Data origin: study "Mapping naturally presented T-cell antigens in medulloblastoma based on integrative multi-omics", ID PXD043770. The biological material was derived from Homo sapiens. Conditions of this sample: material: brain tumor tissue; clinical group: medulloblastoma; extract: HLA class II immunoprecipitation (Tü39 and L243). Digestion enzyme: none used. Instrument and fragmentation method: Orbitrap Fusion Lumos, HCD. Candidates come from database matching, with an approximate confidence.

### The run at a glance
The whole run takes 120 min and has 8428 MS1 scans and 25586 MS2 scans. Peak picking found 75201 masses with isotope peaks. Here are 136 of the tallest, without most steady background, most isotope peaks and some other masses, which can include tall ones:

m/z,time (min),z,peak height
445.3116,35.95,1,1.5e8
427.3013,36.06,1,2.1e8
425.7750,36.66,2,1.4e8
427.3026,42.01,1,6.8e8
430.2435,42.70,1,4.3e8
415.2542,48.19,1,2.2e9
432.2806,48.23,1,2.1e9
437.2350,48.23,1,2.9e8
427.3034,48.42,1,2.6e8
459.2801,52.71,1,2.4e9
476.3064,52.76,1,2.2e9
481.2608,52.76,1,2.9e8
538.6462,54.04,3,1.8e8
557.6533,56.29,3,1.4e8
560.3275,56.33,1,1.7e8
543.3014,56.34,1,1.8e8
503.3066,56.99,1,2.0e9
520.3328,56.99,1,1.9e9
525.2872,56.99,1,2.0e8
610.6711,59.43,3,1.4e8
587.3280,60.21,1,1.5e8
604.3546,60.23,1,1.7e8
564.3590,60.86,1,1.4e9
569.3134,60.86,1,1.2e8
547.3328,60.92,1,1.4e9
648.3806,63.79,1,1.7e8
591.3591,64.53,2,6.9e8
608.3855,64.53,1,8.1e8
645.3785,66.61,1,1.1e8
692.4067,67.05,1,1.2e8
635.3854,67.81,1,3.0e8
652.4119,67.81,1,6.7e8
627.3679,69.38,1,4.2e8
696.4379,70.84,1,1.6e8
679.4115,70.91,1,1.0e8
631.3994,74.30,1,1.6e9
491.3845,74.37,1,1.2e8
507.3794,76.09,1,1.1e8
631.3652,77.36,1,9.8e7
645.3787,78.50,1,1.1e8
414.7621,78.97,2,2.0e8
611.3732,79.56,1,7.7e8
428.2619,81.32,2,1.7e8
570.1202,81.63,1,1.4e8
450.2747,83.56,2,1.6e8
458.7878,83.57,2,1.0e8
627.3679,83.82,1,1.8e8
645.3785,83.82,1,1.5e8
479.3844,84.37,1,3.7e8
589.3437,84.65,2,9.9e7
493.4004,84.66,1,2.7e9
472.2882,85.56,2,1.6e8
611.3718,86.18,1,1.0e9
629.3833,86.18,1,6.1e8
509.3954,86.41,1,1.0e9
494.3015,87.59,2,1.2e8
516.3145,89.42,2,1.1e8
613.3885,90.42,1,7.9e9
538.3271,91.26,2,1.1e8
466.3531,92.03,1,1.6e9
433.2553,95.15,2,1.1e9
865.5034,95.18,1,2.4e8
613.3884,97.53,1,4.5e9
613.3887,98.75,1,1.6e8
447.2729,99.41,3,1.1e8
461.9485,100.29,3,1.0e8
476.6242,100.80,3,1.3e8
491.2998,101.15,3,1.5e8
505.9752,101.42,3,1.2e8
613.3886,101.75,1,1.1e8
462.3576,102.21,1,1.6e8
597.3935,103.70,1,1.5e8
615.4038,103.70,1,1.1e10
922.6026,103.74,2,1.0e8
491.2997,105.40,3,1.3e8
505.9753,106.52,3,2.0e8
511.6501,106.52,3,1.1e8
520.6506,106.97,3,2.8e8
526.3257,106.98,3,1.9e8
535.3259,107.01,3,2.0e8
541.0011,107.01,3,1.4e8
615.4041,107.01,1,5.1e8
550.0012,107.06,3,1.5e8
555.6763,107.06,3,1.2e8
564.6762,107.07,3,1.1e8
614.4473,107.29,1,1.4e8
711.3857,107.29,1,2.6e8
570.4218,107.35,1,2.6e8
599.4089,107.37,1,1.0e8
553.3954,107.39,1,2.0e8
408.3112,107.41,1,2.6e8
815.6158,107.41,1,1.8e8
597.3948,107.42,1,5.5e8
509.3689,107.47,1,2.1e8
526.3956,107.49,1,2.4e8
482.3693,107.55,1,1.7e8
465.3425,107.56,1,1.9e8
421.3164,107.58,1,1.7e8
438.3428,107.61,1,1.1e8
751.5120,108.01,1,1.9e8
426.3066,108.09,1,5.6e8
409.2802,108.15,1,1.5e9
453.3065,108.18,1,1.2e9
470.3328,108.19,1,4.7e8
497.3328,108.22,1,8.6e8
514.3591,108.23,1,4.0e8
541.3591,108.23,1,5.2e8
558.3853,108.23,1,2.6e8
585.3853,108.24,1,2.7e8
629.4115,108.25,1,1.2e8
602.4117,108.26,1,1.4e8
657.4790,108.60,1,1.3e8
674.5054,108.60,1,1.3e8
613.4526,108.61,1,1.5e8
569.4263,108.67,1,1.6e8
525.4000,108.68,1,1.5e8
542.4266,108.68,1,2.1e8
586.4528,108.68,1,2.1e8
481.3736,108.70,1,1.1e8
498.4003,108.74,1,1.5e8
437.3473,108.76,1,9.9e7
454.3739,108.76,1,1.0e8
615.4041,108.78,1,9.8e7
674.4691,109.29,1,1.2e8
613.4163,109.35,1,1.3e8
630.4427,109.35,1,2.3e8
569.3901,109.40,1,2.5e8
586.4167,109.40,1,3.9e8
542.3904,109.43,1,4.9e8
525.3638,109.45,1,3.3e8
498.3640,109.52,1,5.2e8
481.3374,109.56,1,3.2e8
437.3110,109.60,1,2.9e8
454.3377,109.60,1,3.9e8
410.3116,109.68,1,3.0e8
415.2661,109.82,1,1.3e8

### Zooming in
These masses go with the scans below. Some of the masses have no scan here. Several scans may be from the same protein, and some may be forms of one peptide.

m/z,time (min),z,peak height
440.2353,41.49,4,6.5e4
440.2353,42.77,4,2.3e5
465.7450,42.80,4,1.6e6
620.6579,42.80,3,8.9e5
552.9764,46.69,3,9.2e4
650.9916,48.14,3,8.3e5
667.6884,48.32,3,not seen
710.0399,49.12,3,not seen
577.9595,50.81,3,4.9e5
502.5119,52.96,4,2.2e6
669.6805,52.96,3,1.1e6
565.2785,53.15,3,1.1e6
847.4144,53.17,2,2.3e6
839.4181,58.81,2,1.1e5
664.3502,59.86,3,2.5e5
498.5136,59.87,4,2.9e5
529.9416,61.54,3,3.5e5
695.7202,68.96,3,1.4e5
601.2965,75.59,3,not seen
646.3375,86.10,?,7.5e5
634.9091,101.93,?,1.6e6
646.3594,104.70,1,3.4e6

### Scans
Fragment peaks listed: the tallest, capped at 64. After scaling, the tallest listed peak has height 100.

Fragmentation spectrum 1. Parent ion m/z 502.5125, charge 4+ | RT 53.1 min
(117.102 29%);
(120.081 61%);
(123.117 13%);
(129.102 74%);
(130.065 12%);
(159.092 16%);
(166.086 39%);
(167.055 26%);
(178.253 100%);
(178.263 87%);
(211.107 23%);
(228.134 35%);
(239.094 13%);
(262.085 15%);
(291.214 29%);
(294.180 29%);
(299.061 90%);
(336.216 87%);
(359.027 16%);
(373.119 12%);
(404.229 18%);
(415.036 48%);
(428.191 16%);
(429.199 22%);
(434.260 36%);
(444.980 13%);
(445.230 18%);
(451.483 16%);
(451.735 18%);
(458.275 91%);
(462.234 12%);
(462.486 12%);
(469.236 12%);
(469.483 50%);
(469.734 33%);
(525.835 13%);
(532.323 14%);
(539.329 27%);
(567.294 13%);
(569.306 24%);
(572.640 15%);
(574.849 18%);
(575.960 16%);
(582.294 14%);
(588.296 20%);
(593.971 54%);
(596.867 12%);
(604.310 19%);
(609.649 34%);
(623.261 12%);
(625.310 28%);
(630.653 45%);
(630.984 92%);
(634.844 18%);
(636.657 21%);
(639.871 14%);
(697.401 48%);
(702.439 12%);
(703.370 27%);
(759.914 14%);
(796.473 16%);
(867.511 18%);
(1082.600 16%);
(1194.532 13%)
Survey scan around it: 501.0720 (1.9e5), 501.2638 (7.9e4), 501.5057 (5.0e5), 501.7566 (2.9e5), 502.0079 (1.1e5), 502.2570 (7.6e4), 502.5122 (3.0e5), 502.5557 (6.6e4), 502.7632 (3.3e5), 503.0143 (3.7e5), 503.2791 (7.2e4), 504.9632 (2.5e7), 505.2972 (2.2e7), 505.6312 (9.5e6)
Suggested sequence: VQNM[Oxidation]LHWSQAVKFQKF
Confidence: 99%
Source protein: Lysosomal acid lipase/cholesteryl ester hydrolase (LIPA, P38571)
Fragment ions: 120.081 [immonium F], 159.092 [immonium W], 166.086 [y1], 211.107 [b2-NH3], 228.134 [b2], 294.180 [y2], 404.229 [y3-H2O], 434.260 [y7++], 532.323 [int. KFQK], 569.306 [y4], 593.971 [y14+++], 634.844 [y10++], 636.657 [y15+++], 697.401 [y5], 703.370 [y11++], 759.914 [y12++], 796.473 [y6], 867.511 [y7], 1082.600 [y9], 1194.532 [b10-NH3]

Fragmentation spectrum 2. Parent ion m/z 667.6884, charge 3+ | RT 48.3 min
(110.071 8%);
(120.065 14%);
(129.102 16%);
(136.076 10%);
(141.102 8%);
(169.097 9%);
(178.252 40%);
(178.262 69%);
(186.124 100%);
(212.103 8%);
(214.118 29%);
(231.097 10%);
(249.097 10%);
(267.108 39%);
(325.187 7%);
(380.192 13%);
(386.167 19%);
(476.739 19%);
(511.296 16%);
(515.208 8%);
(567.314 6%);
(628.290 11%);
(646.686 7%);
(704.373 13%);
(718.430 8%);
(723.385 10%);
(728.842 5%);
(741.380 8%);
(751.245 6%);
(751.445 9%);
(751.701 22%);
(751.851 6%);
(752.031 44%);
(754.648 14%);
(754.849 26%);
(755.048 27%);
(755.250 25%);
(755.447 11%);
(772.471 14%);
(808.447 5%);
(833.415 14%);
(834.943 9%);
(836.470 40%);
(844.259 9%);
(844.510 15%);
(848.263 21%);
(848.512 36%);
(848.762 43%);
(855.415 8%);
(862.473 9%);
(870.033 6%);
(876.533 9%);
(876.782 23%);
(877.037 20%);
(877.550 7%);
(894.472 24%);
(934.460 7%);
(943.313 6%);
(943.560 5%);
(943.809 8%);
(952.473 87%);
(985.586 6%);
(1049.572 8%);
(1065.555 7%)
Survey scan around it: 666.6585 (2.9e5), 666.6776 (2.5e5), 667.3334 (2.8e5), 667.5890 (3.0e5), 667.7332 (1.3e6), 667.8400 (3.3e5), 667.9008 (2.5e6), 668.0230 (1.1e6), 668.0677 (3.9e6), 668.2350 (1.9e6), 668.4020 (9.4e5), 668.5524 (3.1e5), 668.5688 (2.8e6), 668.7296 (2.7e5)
Suggested sequence: NVGYKKM[Oxidation]VLPNLLEHET
Confidence: 99%
Source protein: Secreted frizzled-related protein 1 (SFRP1, Q8N474)
Fragment ions: 110.071 [immonium H], 120.065 [y1], 136.076 [immonium Y], 186.124 [a2], 214.118 [b2], 231.097 [y2-H2O], 325.187 [int. LPN], 380.192 [int. LEH], 386.167 [y3], 476.739 [y8++], 515.208 [y4], 567.314 [int. PNLLE], 628.290 [y5], 704.373 [int. PNLLEH], 741.380 [y6], 808.447 [b14++], 855.415 [y7], 862.473 [y15-CH4SO++], 894.472 [y15++], 934.460 [y8-H2O], 952.473 [y8], 985.586 [b9-CH4SO], 1049.572 [b9], 1065.555 [y9]

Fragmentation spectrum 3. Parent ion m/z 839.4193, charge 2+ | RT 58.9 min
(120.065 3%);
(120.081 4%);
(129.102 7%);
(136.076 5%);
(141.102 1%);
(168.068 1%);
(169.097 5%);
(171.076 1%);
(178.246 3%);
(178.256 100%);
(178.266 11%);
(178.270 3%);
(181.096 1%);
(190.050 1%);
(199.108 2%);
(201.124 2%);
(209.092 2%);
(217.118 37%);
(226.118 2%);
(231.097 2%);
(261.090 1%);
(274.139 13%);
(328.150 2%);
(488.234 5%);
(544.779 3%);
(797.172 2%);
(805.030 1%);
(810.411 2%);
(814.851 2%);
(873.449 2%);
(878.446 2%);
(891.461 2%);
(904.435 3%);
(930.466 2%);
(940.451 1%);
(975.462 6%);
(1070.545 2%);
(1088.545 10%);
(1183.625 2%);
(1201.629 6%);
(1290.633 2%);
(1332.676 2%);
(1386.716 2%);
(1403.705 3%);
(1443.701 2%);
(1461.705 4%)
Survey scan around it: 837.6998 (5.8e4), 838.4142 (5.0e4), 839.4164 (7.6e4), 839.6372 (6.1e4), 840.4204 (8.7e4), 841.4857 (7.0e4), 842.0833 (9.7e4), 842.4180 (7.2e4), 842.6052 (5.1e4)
Suggested sequence: TEEKTVSEALLMEPT
Confidence: 99%
Source protein: SPARC-like protein 1 (SPARCL1, Q14515)
Fragment ions: 120.065 [y1], 199.108 [y2-H2O], 217.118 [y2], 231.097 [b2], 328.150 [y3-H2O], 488.234 [b4], 544.779 [b10++], 975.462 [b9], 1070.545 [b10-H2O], 1088.545 [b10], 1183.625 [b11-H2O], 1201.629 [b11], 1332.676 [b12], 1443.701 [b13-H2O], 1461.705 [b13]

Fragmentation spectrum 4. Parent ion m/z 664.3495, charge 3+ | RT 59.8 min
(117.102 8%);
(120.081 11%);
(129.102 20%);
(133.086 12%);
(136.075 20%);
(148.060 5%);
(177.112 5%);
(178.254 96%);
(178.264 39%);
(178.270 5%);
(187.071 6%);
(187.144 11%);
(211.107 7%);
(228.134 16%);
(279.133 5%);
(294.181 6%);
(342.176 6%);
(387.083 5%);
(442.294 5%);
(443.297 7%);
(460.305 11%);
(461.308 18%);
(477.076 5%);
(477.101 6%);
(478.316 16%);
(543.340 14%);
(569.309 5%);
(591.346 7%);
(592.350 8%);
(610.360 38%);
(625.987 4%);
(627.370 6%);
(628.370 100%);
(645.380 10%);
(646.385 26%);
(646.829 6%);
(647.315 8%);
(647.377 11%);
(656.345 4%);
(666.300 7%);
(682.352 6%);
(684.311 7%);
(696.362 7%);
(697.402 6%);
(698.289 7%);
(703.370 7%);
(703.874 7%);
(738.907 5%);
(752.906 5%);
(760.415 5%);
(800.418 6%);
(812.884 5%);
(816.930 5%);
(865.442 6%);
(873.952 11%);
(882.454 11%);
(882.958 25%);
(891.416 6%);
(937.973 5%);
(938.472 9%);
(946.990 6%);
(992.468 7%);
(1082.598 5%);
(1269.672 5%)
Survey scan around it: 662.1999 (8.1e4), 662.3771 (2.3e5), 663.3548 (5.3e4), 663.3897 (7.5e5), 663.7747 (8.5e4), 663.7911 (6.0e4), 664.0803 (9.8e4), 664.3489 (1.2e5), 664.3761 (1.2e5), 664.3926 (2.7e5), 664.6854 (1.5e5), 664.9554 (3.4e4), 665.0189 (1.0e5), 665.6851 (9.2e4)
Relative to scan 1, this peptide measures about 15.99 Da lighter. Shared peaks include that scan's b2, y2, y4, y5, y9 and y11++.
Suggested sequence: VQNMLHWSQAVKFQKF
Confidence: 90%
Source protein: Lysosomal acid lipase/cholesteryl ester hydrolase (LIPA, P38571)
Fragment ions: 120.081 [immonium F], 211.107 [b2-NH3], 228.134 [b2], 294.181 [y2], 342.176 [b3], 569.309 [y4], 697.402 [y5], 703.370 [y11++], 703.874 [y11++ M+1], 882.454 [y14++], 937.973 [y15-NH3++], 938.472 [y15-NH3++ M+1], 1082.598 [y9]

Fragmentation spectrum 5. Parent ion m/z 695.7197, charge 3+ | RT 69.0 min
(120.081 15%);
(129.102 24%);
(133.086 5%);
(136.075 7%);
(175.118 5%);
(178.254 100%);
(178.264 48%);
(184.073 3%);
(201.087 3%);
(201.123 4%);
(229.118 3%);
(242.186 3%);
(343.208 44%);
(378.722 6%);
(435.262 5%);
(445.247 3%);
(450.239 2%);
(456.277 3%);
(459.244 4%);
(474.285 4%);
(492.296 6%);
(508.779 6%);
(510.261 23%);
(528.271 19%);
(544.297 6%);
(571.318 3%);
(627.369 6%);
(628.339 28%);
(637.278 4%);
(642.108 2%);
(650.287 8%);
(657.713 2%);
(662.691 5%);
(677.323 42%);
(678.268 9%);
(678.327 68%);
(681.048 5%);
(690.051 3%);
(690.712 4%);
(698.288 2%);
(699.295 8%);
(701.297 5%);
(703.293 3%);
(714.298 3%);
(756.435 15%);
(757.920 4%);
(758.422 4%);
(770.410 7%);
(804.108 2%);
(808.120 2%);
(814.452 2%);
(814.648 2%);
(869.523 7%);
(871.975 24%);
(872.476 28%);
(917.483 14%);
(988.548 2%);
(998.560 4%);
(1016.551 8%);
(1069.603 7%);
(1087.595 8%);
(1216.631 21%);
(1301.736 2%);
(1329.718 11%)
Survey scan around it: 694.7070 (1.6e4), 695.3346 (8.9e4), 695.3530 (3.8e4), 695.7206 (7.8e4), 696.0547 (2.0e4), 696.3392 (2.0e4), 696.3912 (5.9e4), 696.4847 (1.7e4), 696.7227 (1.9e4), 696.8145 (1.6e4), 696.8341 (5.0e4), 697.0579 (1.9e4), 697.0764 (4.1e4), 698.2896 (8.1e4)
Suggested sequence: DIVRANTFVAELKGLDPAR
Confidence: 99%
Source protein: Malate dehydrogenase, mitochondrial (MDH2, P40926)
Fragment ions: 120.081 [immonium F], 175.118 [y1], 201.123 [a2], 229.118 [b2], 343.208 [y3], 378.722 [y7++], 435.262 [y8++], 450.239 [b8-H2O++], 459.244 [b8++], 508.779 [b9++], 544.297 [b10++], 571.318 [y5], 628.339 [y6], 690.051 [prec-NH3+++], 756.435 [y7], 757.920 [b14++], 758.422 [b14++ M+1], 770.410 [b7], 814.452 [b15++], 869.523 [y8], 871.975 [b16++], 872.476 [b16++ M+1], 917.483 [b8], 998.560 [y9], 1016.551 [b9], 1069.603 [y10], 1087.595 [b10], 1216.631 [b11], 1329.718 [b12]

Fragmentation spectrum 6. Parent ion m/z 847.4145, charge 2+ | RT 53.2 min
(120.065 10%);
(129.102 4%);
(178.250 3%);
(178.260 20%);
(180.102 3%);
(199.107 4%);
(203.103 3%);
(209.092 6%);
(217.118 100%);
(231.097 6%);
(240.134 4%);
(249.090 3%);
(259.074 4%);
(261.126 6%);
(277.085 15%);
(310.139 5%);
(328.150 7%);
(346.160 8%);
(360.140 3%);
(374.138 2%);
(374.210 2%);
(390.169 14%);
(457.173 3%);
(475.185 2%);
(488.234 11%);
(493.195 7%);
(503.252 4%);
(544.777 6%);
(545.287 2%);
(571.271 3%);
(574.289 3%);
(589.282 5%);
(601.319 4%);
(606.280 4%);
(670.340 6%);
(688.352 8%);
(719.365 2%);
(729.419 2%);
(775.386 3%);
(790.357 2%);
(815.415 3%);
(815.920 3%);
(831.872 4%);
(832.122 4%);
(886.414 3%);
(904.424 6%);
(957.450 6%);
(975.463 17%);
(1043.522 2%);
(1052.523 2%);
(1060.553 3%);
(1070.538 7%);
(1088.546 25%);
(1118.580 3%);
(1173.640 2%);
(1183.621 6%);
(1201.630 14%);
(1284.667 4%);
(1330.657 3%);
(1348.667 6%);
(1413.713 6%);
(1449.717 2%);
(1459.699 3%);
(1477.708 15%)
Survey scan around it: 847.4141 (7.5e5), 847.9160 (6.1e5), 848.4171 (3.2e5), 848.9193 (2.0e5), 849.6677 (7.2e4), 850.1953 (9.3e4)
Relative to scan 3, the neutral mass is about 15.99 Da heavier. Recurring here: scan 3's b2, b4, b9, b10, b10++, b11, y1 and y2. Moved by the same mass: scan 3's b12 to 1348.667, b13 to 1477.708.
Suggested sequence: TEEKTVSEALLM[Oxidation]EPT
Confidence: 99%
Source protein: SPARC-like protein 1 (SPARCL1, Q14515)
Fragment ions: 120.065 [y1], 199.107 [y2-H2O], 203.103 [a2], 217.118 [y2], 231.097 [b2], 249.090 [int. M[Oxidation]E-CO], 259.074 [int. M[Oxidation]E-H2O], 261.126 [int. LM[Oxidation]], 277.085 [int. M[Oxidation]E], 328.150 [y3-H2O], 346.160 [y3], 360.140 [b3], 374.138 [int. M[Oxidation]EP], 374.210 [int. LLM[Oxidation]], 390.169 [int. LM[Oxidation]E], 475.185 [y4-H2O], 488.234 [b4], 493.195 [y4], 503.252 [int. LLM[Oxidation]E], 544.777 [b10++], 571.271 [b5-H2O], 589.282 [b5], 601.319 [b11++], 606.280 [y5], 670.340 [b6-H2O], 688.352 [b6], 719.365 [y6], 775.386 [b7], 815.415 [prec-CH4SO++], 815.920 [prec-CH4SO++ M+1], 886.414 [b8-H2O], 904.424 [b8], 957.450 [b9-H2O], 975.463 [b9], 1060.553 [a10], 1070.538 [b10-H2O], 1088.546 [b10], 1173.640 [a11], 1183.621 [b11-H2O], 1201.630 [b11], 1284.667 [b12-CH4SO], 1330.657 [b12-H2O], 1348.667 [b12], 1413.713 [b13-CH4SO], 1449.717 [a13], 1459.699 [b13-H2O], 1477.708 [b13]

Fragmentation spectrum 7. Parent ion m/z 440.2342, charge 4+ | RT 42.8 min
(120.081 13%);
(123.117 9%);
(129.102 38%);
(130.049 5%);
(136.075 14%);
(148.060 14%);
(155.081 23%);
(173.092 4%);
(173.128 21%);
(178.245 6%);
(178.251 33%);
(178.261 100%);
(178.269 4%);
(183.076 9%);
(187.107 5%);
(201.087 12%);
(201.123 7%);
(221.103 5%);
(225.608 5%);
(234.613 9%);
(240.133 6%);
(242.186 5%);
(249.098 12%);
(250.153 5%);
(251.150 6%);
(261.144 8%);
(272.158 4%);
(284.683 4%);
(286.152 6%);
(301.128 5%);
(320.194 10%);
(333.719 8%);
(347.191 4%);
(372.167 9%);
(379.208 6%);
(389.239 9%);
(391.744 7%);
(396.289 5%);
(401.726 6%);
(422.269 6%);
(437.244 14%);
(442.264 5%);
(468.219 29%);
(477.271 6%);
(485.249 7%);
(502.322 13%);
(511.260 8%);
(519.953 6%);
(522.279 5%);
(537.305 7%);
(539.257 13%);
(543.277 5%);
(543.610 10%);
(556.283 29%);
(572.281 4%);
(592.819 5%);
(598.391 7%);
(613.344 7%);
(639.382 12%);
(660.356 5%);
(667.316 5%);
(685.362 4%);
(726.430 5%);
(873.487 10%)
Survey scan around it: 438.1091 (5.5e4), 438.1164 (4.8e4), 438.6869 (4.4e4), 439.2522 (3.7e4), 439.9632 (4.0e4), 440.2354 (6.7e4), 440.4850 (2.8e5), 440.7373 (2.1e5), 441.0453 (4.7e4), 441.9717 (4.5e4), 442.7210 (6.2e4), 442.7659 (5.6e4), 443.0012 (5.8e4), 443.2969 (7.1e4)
Suggested sequence: EAERAQSIAYHLKIE
Confidence: 99%
Source protein: SPARC-like protein 1 (SPARCL1, Q14515)
Fragment ions: 130.049 [y1-H2O], 136.075 [immonium Y], 148.060 [y1], 173.092 [a2], 183.076 [b2-H2O], 201.087 [b2], 234.613 [b4-H2O++], 261.144 [y2], 272.158 [int. SIA], 320.194 [y5++], 372.167 [int. AYH], 389.239 [y3], 401.726 [y6++], 437.244 [y7++], 468.219 [b4-H2O], 485.249 [int. ERAQ], 502.322 [y4], 519.953 [y13+++], 537.305 [y9++], 539.257 [b5-H2O], 592.819 [y10-NH3++], 639.382 [y5], 667.316 [b6-H2O], 873.487 [y7]

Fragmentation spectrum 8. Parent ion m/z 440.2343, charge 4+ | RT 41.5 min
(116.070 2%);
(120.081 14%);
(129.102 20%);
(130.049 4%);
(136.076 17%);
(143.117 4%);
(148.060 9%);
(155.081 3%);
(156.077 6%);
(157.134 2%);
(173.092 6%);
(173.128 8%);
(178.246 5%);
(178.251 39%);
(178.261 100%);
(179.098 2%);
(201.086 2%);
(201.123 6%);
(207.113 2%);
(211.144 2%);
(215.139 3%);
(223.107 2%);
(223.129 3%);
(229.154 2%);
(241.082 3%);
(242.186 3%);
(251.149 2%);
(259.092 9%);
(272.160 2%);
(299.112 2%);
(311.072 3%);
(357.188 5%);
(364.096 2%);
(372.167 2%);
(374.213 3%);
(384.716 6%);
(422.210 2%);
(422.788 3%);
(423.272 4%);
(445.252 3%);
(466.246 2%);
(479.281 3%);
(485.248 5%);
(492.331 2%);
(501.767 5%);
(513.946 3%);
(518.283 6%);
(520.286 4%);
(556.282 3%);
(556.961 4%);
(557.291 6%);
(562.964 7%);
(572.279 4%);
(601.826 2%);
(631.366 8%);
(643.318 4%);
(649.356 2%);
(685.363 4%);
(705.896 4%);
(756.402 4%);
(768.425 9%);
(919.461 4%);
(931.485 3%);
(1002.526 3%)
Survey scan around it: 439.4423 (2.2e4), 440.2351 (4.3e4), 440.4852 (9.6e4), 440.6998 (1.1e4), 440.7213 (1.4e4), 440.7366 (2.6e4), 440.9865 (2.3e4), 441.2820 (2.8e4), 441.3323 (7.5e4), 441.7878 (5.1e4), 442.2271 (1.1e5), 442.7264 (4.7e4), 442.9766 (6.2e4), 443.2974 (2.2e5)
Suggested sequence: AERAQSIAYHLKIEE
Confidence: 99%
Source protein: SPARC-like protein 1 (SPARCL1, Q14515)
Fragment ions: 130.049 [y1-H2O], 136.076 [immonium Y], 148.060 [y1], 173.092 [a2], 179.098 [b3++], 201.086 [b2], 259.092 [y2-H2O], 272.160 [int. SIA], 357.188 [b3], 372.167 [int. AYH], 384.716 [y6++], 466.246 [y7++], 485.248 [int. ERAQ], 492.331 [int. HLKI], 501.767 [y8++], 518.283 [y4], 556.282 [b5], 562.964 [y14+++], 601.826 [y10++], 631.366 [y5], 643.318 [b6], 756.402 [b7], 768.425 [y6], 931.485 [y7], 1002.526 [y8]

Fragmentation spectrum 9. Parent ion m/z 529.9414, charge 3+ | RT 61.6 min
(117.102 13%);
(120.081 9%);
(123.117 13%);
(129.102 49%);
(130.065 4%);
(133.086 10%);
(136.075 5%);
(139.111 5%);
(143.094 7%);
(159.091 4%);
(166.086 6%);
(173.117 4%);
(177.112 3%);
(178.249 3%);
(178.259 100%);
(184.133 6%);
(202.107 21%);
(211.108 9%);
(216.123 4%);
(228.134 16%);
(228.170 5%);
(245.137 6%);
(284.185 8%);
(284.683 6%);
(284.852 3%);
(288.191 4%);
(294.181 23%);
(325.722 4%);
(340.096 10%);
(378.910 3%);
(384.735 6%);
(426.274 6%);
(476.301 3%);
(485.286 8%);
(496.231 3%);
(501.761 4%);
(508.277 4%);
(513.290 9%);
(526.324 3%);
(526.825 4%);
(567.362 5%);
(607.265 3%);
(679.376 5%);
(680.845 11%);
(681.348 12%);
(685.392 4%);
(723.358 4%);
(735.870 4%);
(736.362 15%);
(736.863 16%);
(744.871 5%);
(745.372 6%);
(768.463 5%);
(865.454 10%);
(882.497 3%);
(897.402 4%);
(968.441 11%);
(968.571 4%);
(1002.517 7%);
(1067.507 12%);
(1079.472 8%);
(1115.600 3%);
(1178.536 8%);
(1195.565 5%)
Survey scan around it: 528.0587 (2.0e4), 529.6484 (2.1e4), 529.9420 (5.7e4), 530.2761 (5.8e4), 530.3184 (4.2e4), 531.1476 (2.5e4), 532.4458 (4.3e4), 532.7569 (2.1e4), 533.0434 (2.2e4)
Relative to scan 4, this peptide measures about 403.22 Da lighter. The peaks in common include scan 4's b2 and y2. Shifted by that mass, divided by the ion's charge: scan 4's y4 to 166.086 (y1 here), y9 to 679.376 (y6 here), y11++ to 501.761 (y8++ here), y14++ to 680.845 (y11++ here).
Suggested sequence: VQNMLHWSQAVKF
Confidence: 99%
Source protein: Lysosomal acid lipase/cholesteryl ester hydrolase (LIPA, P38571)
Fragment ions: 120.081 [immonium F], 159.091 [immonium W], 166.086 [y1], 211.108 [b2-NH3], 228.134 [b2], 294.181 [y2], 496.231 [int. NMLH], 501.761 [y8++], 679.376 [y6], 680.845 [y11++], 681.348 [y11++ M+1], 723.358 [b6], 735.870 [y12-H2O++], 736.362 [y12-NH3++], 736.863 [y12-NH3++ M+1], 744.871 [y12++], 745.372 [y12++ M+1], 865.454 [y7], 1002.517 [y8], 1115.600 [y9], 1178.536 [b10-NH3], 1195.565 [b10]

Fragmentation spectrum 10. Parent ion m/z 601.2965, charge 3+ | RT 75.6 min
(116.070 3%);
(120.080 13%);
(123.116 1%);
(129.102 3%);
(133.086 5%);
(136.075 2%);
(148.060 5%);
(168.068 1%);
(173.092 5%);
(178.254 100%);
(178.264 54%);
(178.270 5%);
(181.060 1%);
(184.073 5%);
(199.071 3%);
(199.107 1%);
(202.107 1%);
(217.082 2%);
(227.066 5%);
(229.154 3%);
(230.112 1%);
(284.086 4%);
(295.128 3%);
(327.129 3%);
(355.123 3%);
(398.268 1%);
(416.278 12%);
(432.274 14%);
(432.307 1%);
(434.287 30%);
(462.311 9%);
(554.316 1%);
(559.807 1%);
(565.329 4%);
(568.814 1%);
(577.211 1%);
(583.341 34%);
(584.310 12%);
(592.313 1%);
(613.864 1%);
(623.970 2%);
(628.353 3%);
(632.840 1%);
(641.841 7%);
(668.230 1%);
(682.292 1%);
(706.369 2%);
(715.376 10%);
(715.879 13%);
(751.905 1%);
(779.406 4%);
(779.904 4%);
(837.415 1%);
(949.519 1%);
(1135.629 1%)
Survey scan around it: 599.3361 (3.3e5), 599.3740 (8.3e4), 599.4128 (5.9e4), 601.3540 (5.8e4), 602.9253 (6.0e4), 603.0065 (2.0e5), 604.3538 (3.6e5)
Suggested sequence: EDGAFSFVRKLQEFE
Confidence: 90%
Source protein: Sorting nexin-17 (SNX17, Q15036)
Fragment ions: 120.080 [immonium F], 148.060 [y1], 217.082 [a2], 227.066 [b2-H2O], 284.086 [b3-H2O], 295.128 [y2], 355.123 [b4-H2O], 632.840 [y10-H2O++], 641.841 [y10++], 706.369 [y11-H2O++], 715.376 [y11++], 715.879 [y11++ M+1], 779.406 [y13++], 779.904 [y13++ M+1]

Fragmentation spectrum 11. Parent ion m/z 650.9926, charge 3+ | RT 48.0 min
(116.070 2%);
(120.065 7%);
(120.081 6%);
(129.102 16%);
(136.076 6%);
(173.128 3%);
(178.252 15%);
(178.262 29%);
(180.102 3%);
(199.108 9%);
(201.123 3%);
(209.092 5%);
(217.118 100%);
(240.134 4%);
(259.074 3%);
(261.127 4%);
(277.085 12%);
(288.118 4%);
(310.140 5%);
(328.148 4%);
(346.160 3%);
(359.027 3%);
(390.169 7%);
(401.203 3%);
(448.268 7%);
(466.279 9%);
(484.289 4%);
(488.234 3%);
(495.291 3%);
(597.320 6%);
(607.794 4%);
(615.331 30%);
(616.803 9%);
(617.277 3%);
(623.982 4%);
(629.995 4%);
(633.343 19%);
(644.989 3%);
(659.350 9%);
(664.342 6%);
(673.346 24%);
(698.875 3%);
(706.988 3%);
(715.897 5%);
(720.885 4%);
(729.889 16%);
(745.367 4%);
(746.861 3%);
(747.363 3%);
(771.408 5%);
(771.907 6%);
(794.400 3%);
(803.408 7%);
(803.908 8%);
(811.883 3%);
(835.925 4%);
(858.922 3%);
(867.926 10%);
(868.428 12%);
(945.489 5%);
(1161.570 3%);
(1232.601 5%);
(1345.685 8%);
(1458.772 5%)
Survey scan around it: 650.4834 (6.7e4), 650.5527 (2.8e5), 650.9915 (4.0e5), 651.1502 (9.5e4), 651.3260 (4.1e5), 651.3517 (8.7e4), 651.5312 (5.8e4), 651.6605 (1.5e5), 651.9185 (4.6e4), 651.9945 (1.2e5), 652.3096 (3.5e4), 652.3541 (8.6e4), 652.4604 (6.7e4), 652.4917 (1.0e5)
Against scan 6, this peptide measures about 257.14 Da heavier. Recurring here: scan 6's y1, y2 and y3. Shifted by that mass: scan 6's b2 to 488.234 (b4 here), b3 to 617.277 (b5 here), b4 to 745.367 (b6 here), b6 to 945.489 (b8 here), b8 to 1161.570 (b10 here).
Suggested sequence: KETEEKTVSEALLM[Oxidation]EPT
Confidence: 99%
Source protein: SPARC-like protein 1 (SPARCL1, Q14515)
Fragment ions: 120.065 [y1], 173.128 [int. TV-CO], 180.102 [b3++], 199.108 [y2-H2O], 201.123 [int. TV], 217.118 [y2], 240.134 [b2-H2O], 259.074 [int. M[Oxidation]E-H2O], 261.127 [int. LM[Oxidation]], 277.085 [int. M[Oxidation]E], 288.118 [int. SEA], 328.148 [y3-H2O], 346.160 [y3], 390.169 [int. LM[Oxidation]E], 401.203 [int. SEAL], 488.234 [b4], 607.794 [b11-H2O++], 616.803 [b11++], 617.277 [b5], 644.989 [prec-H2O+++], 664.342 [b12-H2O++], 673.346 [b12++], 720.885 [b13-H2O++], 729.889 [b13++], 745.367 [b6], 794.400 [b14-H2O++], 803.408 [b14++], 803.908 [b14++ M+1], 858.922 [b15-H2O++], 867.926 [b15++], 868.428 [b15++ M+1], 945.489 [b8], 1161.570 [b10], 1232.601 [b11], 1345.685 [b12], 1458.772 [b13]

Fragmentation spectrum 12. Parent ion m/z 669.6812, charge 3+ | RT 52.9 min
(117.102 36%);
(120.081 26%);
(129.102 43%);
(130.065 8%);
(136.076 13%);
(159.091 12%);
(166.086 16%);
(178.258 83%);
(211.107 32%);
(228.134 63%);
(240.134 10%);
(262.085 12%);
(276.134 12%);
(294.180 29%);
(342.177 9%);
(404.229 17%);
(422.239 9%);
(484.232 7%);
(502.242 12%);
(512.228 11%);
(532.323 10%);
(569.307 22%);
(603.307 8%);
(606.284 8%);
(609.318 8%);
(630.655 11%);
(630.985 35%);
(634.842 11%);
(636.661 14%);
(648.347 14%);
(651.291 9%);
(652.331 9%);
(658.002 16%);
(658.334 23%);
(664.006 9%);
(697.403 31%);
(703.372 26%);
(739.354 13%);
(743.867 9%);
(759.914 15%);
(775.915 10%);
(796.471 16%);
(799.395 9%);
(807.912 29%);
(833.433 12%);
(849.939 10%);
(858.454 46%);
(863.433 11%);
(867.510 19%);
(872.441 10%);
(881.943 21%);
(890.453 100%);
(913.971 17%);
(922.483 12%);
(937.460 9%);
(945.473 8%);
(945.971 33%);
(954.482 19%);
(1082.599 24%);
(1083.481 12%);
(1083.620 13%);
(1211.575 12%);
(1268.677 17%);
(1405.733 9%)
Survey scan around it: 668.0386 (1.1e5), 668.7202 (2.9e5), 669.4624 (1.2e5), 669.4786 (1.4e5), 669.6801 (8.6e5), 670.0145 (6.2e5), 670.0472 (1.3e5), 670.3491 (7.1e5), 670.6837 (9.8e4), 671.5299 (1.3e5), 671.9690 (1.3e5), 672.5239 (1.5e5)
The same neutral mass as scan 1, in a different charge state and at about the same time. Recurring here: that scan's y5, y6, y7, y9, y10++, y11++, y12++ and y15+++.
Suggested sequence: VQNM[Oxidation]LHWSQAVKFQKF
Confidence: 99%
Source protein: Lysosomal acid lipase/cholesteryl ester hydrolase (LIPA, P38571)
Fragment ions: 120.081 [immonium F], 159.091 [immonium W], 166.086 [y1], 211.107 [b2-NH3], 228.134 [b2], 262.085 [int. NM[Oxidation]], 276.134 [int. FQ], 294.180 [y2], 342.177 [b3], 404.229 [y3-H2O], 422.239 [y3], 512.228 [int. NM[Oxidation]LH], 532.323 [int. KFQK], 569.307 [y4], 606.284 [b10++], 634.842 [y10++], 636.661 [y15+++], 648.347 [prec-CH4SO+++], 664.006 [prec-NH3+++], 697.403 [y5], 703.372 [y11++], 739.354 [b6], 759.914 [y12++], 796.471 [y6], 833.433 [y13++], 858.454 [y14-CH4SO++], 867.510 [y7], 881.943 [y14-NH3++], 890.453 [y14++], 922.483 [y15-CH4SO++], 945.473 [y15-H2O++], 945.971 [y15-NH3++], 954.482 [y15++], 1082.599 [y9], 1268.677 [y10], 1405.733 [y11]

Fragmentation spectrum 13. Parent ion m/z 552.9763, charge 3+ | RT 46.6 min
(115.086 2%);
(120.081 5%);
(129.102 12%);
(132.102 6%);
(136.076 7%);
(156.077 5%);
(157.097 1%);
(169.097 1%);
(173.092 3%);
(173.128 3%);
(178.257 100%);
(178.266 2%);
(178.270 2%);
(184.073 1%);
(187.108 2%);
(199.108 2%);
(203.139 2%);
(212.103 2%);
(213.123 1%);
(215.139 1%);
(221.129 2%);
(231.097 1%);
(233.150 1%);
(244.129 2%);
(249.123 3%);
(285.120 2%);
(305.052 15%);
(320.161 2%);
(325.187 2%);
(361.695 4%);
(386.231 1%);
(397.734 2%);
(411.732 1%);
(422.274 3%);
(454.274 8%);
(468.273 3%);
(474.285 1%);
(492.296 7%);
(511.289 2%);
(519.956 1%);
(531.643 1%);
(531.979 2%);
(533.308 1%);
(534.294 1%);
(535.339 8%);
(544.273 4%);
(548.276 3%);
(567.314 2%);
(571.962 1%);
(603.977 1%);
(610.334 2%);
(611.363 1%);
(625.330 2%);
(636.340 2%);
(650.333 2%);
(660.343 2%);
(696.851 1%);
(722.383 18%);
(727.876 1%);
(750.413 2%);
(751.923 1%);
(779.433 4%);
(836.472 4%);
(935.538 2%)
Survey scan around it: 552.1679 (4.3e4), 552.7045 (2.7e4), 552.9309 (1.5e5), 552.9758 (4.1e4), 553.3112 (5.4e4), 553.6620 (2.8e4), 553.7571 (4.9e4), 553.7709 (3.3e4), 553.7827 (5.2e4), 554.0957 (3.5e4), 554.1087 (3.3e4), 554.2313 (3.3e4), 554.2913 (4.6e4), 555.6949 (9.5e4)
Suggested sequence: VGYKKM[Oxidation]VLPNLLEH
Confidence: 99%
Source protein: Secreted frizzled-related protein 1 (SFRP1, Q8N474)
Fragment ions: 129.102 [a2], 136.076 [immonium Y], 156.077 [y1], 157.097 [b2], 285.120 [y2], 320.161 [b3], 325.187 [int. LPN], 361.695 [y6++], 411.732 [b7++], 468.273 [b8++], 511.289 [y4], 519.956 [y13+++], 531.643 [prec-CH4SO+++], 531.979 [prec-CH4SO+++ M+1], 567.314 [int. PNLLE], 625.330 [y5], 722.383 [y6], 779.433 [y13++], 935.538 [b8]

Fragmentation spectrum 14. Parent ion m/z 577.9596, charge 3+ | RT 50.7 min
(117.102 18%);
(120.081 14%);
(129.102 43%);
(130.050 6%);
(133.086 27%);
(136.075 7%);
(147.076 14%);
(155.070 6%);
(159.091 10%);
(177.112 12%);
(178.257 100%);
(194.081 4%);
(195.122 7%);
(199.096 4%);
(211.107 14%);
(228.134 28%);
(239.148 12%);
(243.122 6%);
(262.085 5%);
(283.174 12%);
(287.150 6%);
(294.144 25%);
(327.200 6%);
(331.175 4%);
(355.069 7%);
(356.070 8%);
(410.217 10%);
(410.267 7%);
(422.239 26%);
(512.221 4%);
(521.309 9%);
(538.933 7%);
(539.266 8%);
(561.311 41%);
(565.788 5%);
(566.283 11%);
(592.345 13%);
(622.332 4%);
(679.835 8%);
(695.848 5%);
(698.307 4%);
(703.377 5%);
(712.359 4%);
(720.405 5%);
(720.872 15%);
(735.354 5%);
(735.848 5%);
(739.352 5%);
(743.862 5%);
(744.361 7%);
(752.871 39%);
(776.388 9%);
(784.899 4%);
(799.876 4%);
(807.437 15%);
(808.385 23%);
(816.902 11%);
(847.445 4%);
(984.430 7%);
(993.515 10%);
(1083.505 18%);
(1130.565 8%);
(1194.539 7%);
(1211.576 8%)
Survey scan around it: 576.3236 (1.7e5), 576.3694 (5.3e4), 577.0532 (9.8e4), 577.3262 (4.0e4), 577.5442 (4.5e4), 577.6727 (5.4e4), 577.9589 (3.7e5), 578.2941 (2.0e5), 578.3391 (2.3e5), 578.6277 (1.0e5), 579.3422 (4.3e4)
Compared with scan 1, the neutral mass is about 275.16 Da lighter. Shared peaks include scan 1's b2. Shifted by that mass: that scan's y4 to 294.144 (y2 here), y5 to 422.239 (y3 here), y6 to 521.309 (y4 here), y7 to 592.345 (y5 here), y9 to 807.437 (y7 here).
Suggested sequence: VQNM[Oxidation]LHWSQAVKFQ
Confidence: 99%
Source protein: Lysosomal acid lipase/cholesteryl ester hydrolase (LIPA, P38571)
Fragment ions: 120.081 [immonium F], 130.050 [y1-NH3], 147.076 [y1], 159.091 [immonium W], 211.107 [b2-NH3], 228.134 [b2], 262.085 [int. NM[Oxidation]], 294.144 [y2], 422.239 [y3], 521.309 [y4], 565.788 [y9++], 592.345 [y5], 622.332 [y10++], 695.848 [y11++], 703.377 [y6-NH3], 720.405 [y6], 720.872 [y12-CH4SO++], 739.352 [b6], 743.862 [y12-H2O++], 744.361 [y12-NH3++], 752.871 [y12++], 784.899 [y13-CH4SO++], 807.437 [y7], 808.385 [y13-NH3++], 816.902 [y13++], 993.515 [y8], 1130.565 [y9], 1194.539 [b10-NH3]

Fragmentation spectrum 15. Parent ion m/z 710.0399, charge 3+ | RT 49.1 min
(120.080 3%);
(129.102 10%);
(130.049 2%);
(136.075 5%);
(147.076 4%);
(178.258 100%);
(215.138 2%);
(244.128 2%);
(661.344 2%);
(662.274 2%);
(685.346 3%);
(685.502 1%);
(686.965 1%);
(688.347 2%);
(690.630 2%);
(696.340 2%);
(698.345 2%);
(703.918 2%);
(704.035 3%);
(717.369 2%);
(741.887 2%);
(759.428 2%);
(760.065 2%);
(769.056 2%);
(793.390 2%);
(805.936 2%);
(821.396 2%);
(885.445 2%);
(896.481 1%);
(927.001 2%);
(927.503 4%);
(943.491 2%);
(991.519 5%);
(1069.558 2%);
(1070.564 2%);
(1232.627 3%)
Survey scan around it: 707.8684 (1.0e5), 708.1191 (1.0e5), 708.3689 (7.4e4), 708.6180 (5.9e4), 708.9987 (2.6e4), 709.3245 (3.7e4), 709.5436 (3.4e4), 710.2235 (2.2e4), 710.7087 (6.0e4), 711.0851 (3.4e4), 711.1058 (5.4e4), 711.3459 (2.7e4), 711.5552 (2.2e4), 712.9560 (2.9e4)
Suggested sequence: LEAERAQSIAYHLKIEEQ
Confidence: 99%
Source protein: SPARC-like protein 1 (SPARCL1, Q14515)
Fragment ions: 130.049 [y1-NH3], 136.075 [immonium Y], 147.076 [y1], 215.138 [a2], 685.346 [b12++], 704.035 [prec-H2O+++], 741.887 [b13++], 759.428 [y6], 805.936 [b14++], 885.445 [b8], 896.481 [y7], 927.001 [b16++], 927.503 [b16++ M+1], 943.491 [y16++], 991.519 [b17++], 1069.558 [b10], 1070.564 [b10 M+1], 1232.627 [b11]

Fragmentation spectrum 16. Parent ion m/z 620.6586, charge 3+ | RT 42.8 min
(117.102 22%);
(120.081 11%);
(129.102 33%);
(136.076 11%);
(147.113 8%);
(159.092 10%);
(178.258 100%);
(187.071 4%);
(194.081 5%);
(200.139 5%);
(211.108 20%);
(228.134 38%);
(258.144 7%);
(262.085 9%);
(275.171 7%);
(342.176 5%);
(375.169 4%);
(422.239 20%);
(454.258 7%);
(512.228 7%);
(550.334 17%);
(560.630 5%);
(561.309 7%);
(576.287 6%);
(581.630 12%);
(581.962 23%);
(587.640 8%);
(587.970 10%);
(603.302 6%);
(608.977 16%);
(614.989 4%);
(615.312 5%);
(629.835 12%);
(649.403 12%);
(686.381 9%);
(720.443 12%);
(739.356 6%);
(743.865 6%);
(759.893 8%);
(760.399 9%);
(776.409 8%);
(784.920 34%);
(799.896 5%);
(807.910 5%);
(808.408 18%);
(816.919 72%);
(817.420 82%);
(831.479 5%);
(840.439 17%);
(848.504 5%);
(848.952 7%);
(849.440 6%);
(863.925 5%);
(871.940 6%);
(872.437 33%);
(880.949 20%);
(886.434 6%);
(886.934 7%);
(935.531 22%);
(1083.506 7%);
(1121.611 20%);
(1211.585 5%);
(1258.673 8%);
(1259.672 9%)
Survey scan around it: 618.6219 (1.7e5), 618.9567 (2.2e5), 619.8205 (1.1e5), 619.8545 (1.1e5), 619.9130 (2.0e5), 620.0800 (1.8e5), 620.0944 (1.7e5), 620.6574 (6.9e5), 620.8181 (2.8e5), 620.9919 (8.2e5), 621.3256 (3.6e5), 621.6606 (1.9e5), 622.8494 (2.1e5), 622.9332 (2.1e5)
Against scan 14, this peptide measures about 128.10 Da heavier. The peaks in common include scan 14's b2 and b6. Shifted by that mass: scan 14's y1 to 275.171 (y2 here), y2 to 422.239 (y3 here), y3 to 550.334 (y4 here), y4 to 649.403 (y5 here), y5 to 720.443 (y6 here).
Suggested sequence: VQNM[Oxidation]LHWSQAVKFQK
Confidence: 99%
Source protein: Lysosomal acid lipase/cholesteryl ester hydrolase (LIPA, P38571)
Fragment ions: 120.081 [immonium F], 129.102 [y1-H2O], 147.113 [y1], 159.092 [immonium W], 200.139 [a2], 211.108 [b2-NH3], 228.134 [b2], 258.144 [y2-NH3], 262.085 [int. NM[Oxidation]], 275.171 [y2], 342.176 [b3], 375.169 [int. NM[Oxidation]L], 422.239 [y3], 512.228 [int. NM[Oxidation]LH], 550.334 [y4], 561.309 [y9++], 614.989 [prec-NH3+++], 629.835 [y10++], 649.403 [y5], 686.381 [y11++], 720.443 [y6], 739.356 [b6], 759.893 [y12++], 760.399 [y12++ M+1], 784.920 [y13-CH4SO++], 807.910 [y13-H2O++], 808.408 [y13-NH3++], 816.919 [y13++], 817.420 [y13++ M+1], 831.479 [y7-NH3], 848.504 [y7], 848.952 [y14-CH4SO++], 871.940 [y14-H2O++], 872.437 [y14-NH3++], 880.949 [y14++], 935.531 [y8], 1121.611 [y9], 1258.673 [y10], 1259.672 [y10 M+1]

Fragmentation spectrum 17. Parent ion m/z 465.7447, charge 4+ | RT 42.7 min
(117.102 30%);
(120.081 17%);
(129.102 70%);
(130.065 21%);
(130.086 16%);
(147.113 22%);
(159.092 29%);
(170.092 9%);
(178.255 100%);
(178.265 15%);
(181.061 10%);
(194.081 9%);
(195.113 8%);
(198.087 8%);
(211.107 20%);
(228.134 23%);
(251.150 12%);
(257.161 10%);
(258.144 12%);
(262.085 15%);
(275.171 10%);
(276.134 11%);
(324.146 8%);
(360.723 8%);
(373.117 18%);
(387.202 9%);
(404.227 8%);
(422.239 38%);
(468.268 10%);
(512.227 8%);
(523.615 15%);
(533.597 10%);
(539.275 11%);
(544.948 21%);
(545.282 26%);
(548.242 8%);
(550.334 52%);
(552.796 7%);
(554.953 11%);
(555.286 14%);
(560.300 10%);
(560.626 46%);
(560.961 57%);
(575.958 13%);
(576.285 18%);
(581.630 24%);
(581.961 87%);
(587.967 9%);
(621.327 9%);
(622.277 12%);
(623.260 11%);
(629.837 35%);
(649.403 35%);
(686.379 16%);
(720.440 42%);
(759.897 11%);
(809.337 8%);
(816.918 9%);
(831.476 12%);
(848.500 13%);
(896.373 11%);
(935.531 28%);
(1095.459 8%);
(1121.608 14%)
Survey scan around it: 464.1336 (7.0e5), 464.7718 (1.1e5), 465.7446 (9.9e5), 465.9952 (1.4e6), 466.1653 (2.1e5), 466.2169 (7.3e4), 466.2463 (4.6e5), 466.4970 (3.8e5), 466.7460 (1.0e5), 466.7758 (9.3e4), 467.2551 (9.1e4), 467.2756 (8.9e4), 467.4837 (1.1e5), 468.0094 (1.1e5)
The same neutral mass as scan 16, in a different charge state and at about the same time. The peaks in common include scan 16's y6, y7, y8, y9, y10++, y11++, y12++ and y13++.
Suggested sequence: VQNM[Oxidation]LHWSQAVKFQK
Confidence: 99%
Source protein: Lysosomal acid lipase/cholesteryl ester hydrolase (LIPA, P38571)
Fragment ions: 120.081 [immonium F], 129.102 [y1-H2O], 130.086 [y1-NH3], 147.113 [y1], 159.092 [immonium W], 211.107 [b2-NH3], 228.134 [b2], 257.161 [y2-H2O], 258.144 [y2-NH3], 275.171 [y2], 360.723 [y6++], 404.227 [y3-H2O], 422.239 [y3], 468.268 [y8++], 512.227 [int. NM[Oxidation]LH], 544.948 [y13+++], 545.282 [y13+++ M+1], 550.334 [y4], 552.796 [y9-NH3++], 621.327 [y10-NH3++], 629.837 [y10++], 649.403 [y5], 686.379 [y11++], 720.440 [y6], 759.897 [y12++], 816.918 [y13++], 831.476 [y7-NH3], 848.500 [y7], 935.531 [y8], 1121.608 [y9]

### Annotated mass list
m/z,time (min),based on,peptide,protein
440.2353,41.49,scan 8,AERAQSIAYHLKIEE,SPARCL1
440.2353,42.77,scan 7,EAERAQSIAYHLKIE,SPARCL1
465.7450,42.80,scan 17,VQNM[Oxidation]LHWSQAVKFQK,LIPA
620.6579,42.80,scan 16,VQNM[Oxidation]LHWSQAVKFQK,LIPA
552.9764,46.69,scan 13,VGYKKM[Oxidation]VLPNLLEH,SFRP1
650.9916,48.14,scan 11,KETEEKTVSEALLM[Oxidation]EPT,SPARCL1
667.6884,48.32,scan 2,NVGYKKM[Oxidation]VLPNLLEHET,SFRP1
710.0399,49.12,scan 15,LEAERAQSIAYHLKIEEQ,SPARCL1
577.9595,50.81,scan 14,VQNM[Oxidation]LHWSQAVKFQ,LIPA
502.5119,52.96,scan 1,VQNM[Oxidation]LHWSQAVKFQKF,LIPA
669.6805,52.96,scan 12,VQNM[Oxidation]LHWSQAVKFQKF,LIPA
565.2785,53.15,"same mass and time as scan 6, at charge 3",TEEKTVSEALLM[Oxidation]EPT,SPARCL1
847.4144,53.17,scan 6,TEEKTVSEALLM[Oxidation]EPT,SPARCL1
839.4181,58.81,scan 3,TEEKTVSEALLMEPT,SPARCL1
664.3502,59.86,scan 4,VQNMLHWSQAVKFQKF,LIPA
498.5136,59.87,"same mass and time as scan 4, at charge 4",VQNMLHWSQAVKFQKF,LIPA
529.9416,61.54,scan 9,VQNMLHWSQAVKF,LIPA
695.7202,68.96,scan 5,DIVRANTFVAELKGLDPAR,MDH2
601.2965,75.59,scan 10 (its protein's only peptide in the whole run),EDGAFSFVRKLQEFE,SNX17 (rests on one peptide)
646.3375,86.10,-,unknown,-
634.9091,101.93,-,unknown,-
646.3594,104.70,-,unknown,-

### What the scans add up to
- Scans 1, 4, 9, 12, 14, 16 and 17: 4 peptides of Lysosomal acid lipase/cholesteryl ester hydrolase (LIPA, P38571). These scans cover residues 290-305 of its 399 residues.
- Scans 2 and 13: 2 peptides of Secreted frizzled-related protein 1 (SFRP1, Q8N474). These scans cover residues 70-86 of its 314 residues.
- Scans 3, 6, 7, 8, 11 and 15: 5 peptides of SPARC-like protein 1 (SPARCL1, Q14515). These scans cover residues 309-325 and 369-386 of its 664 residues.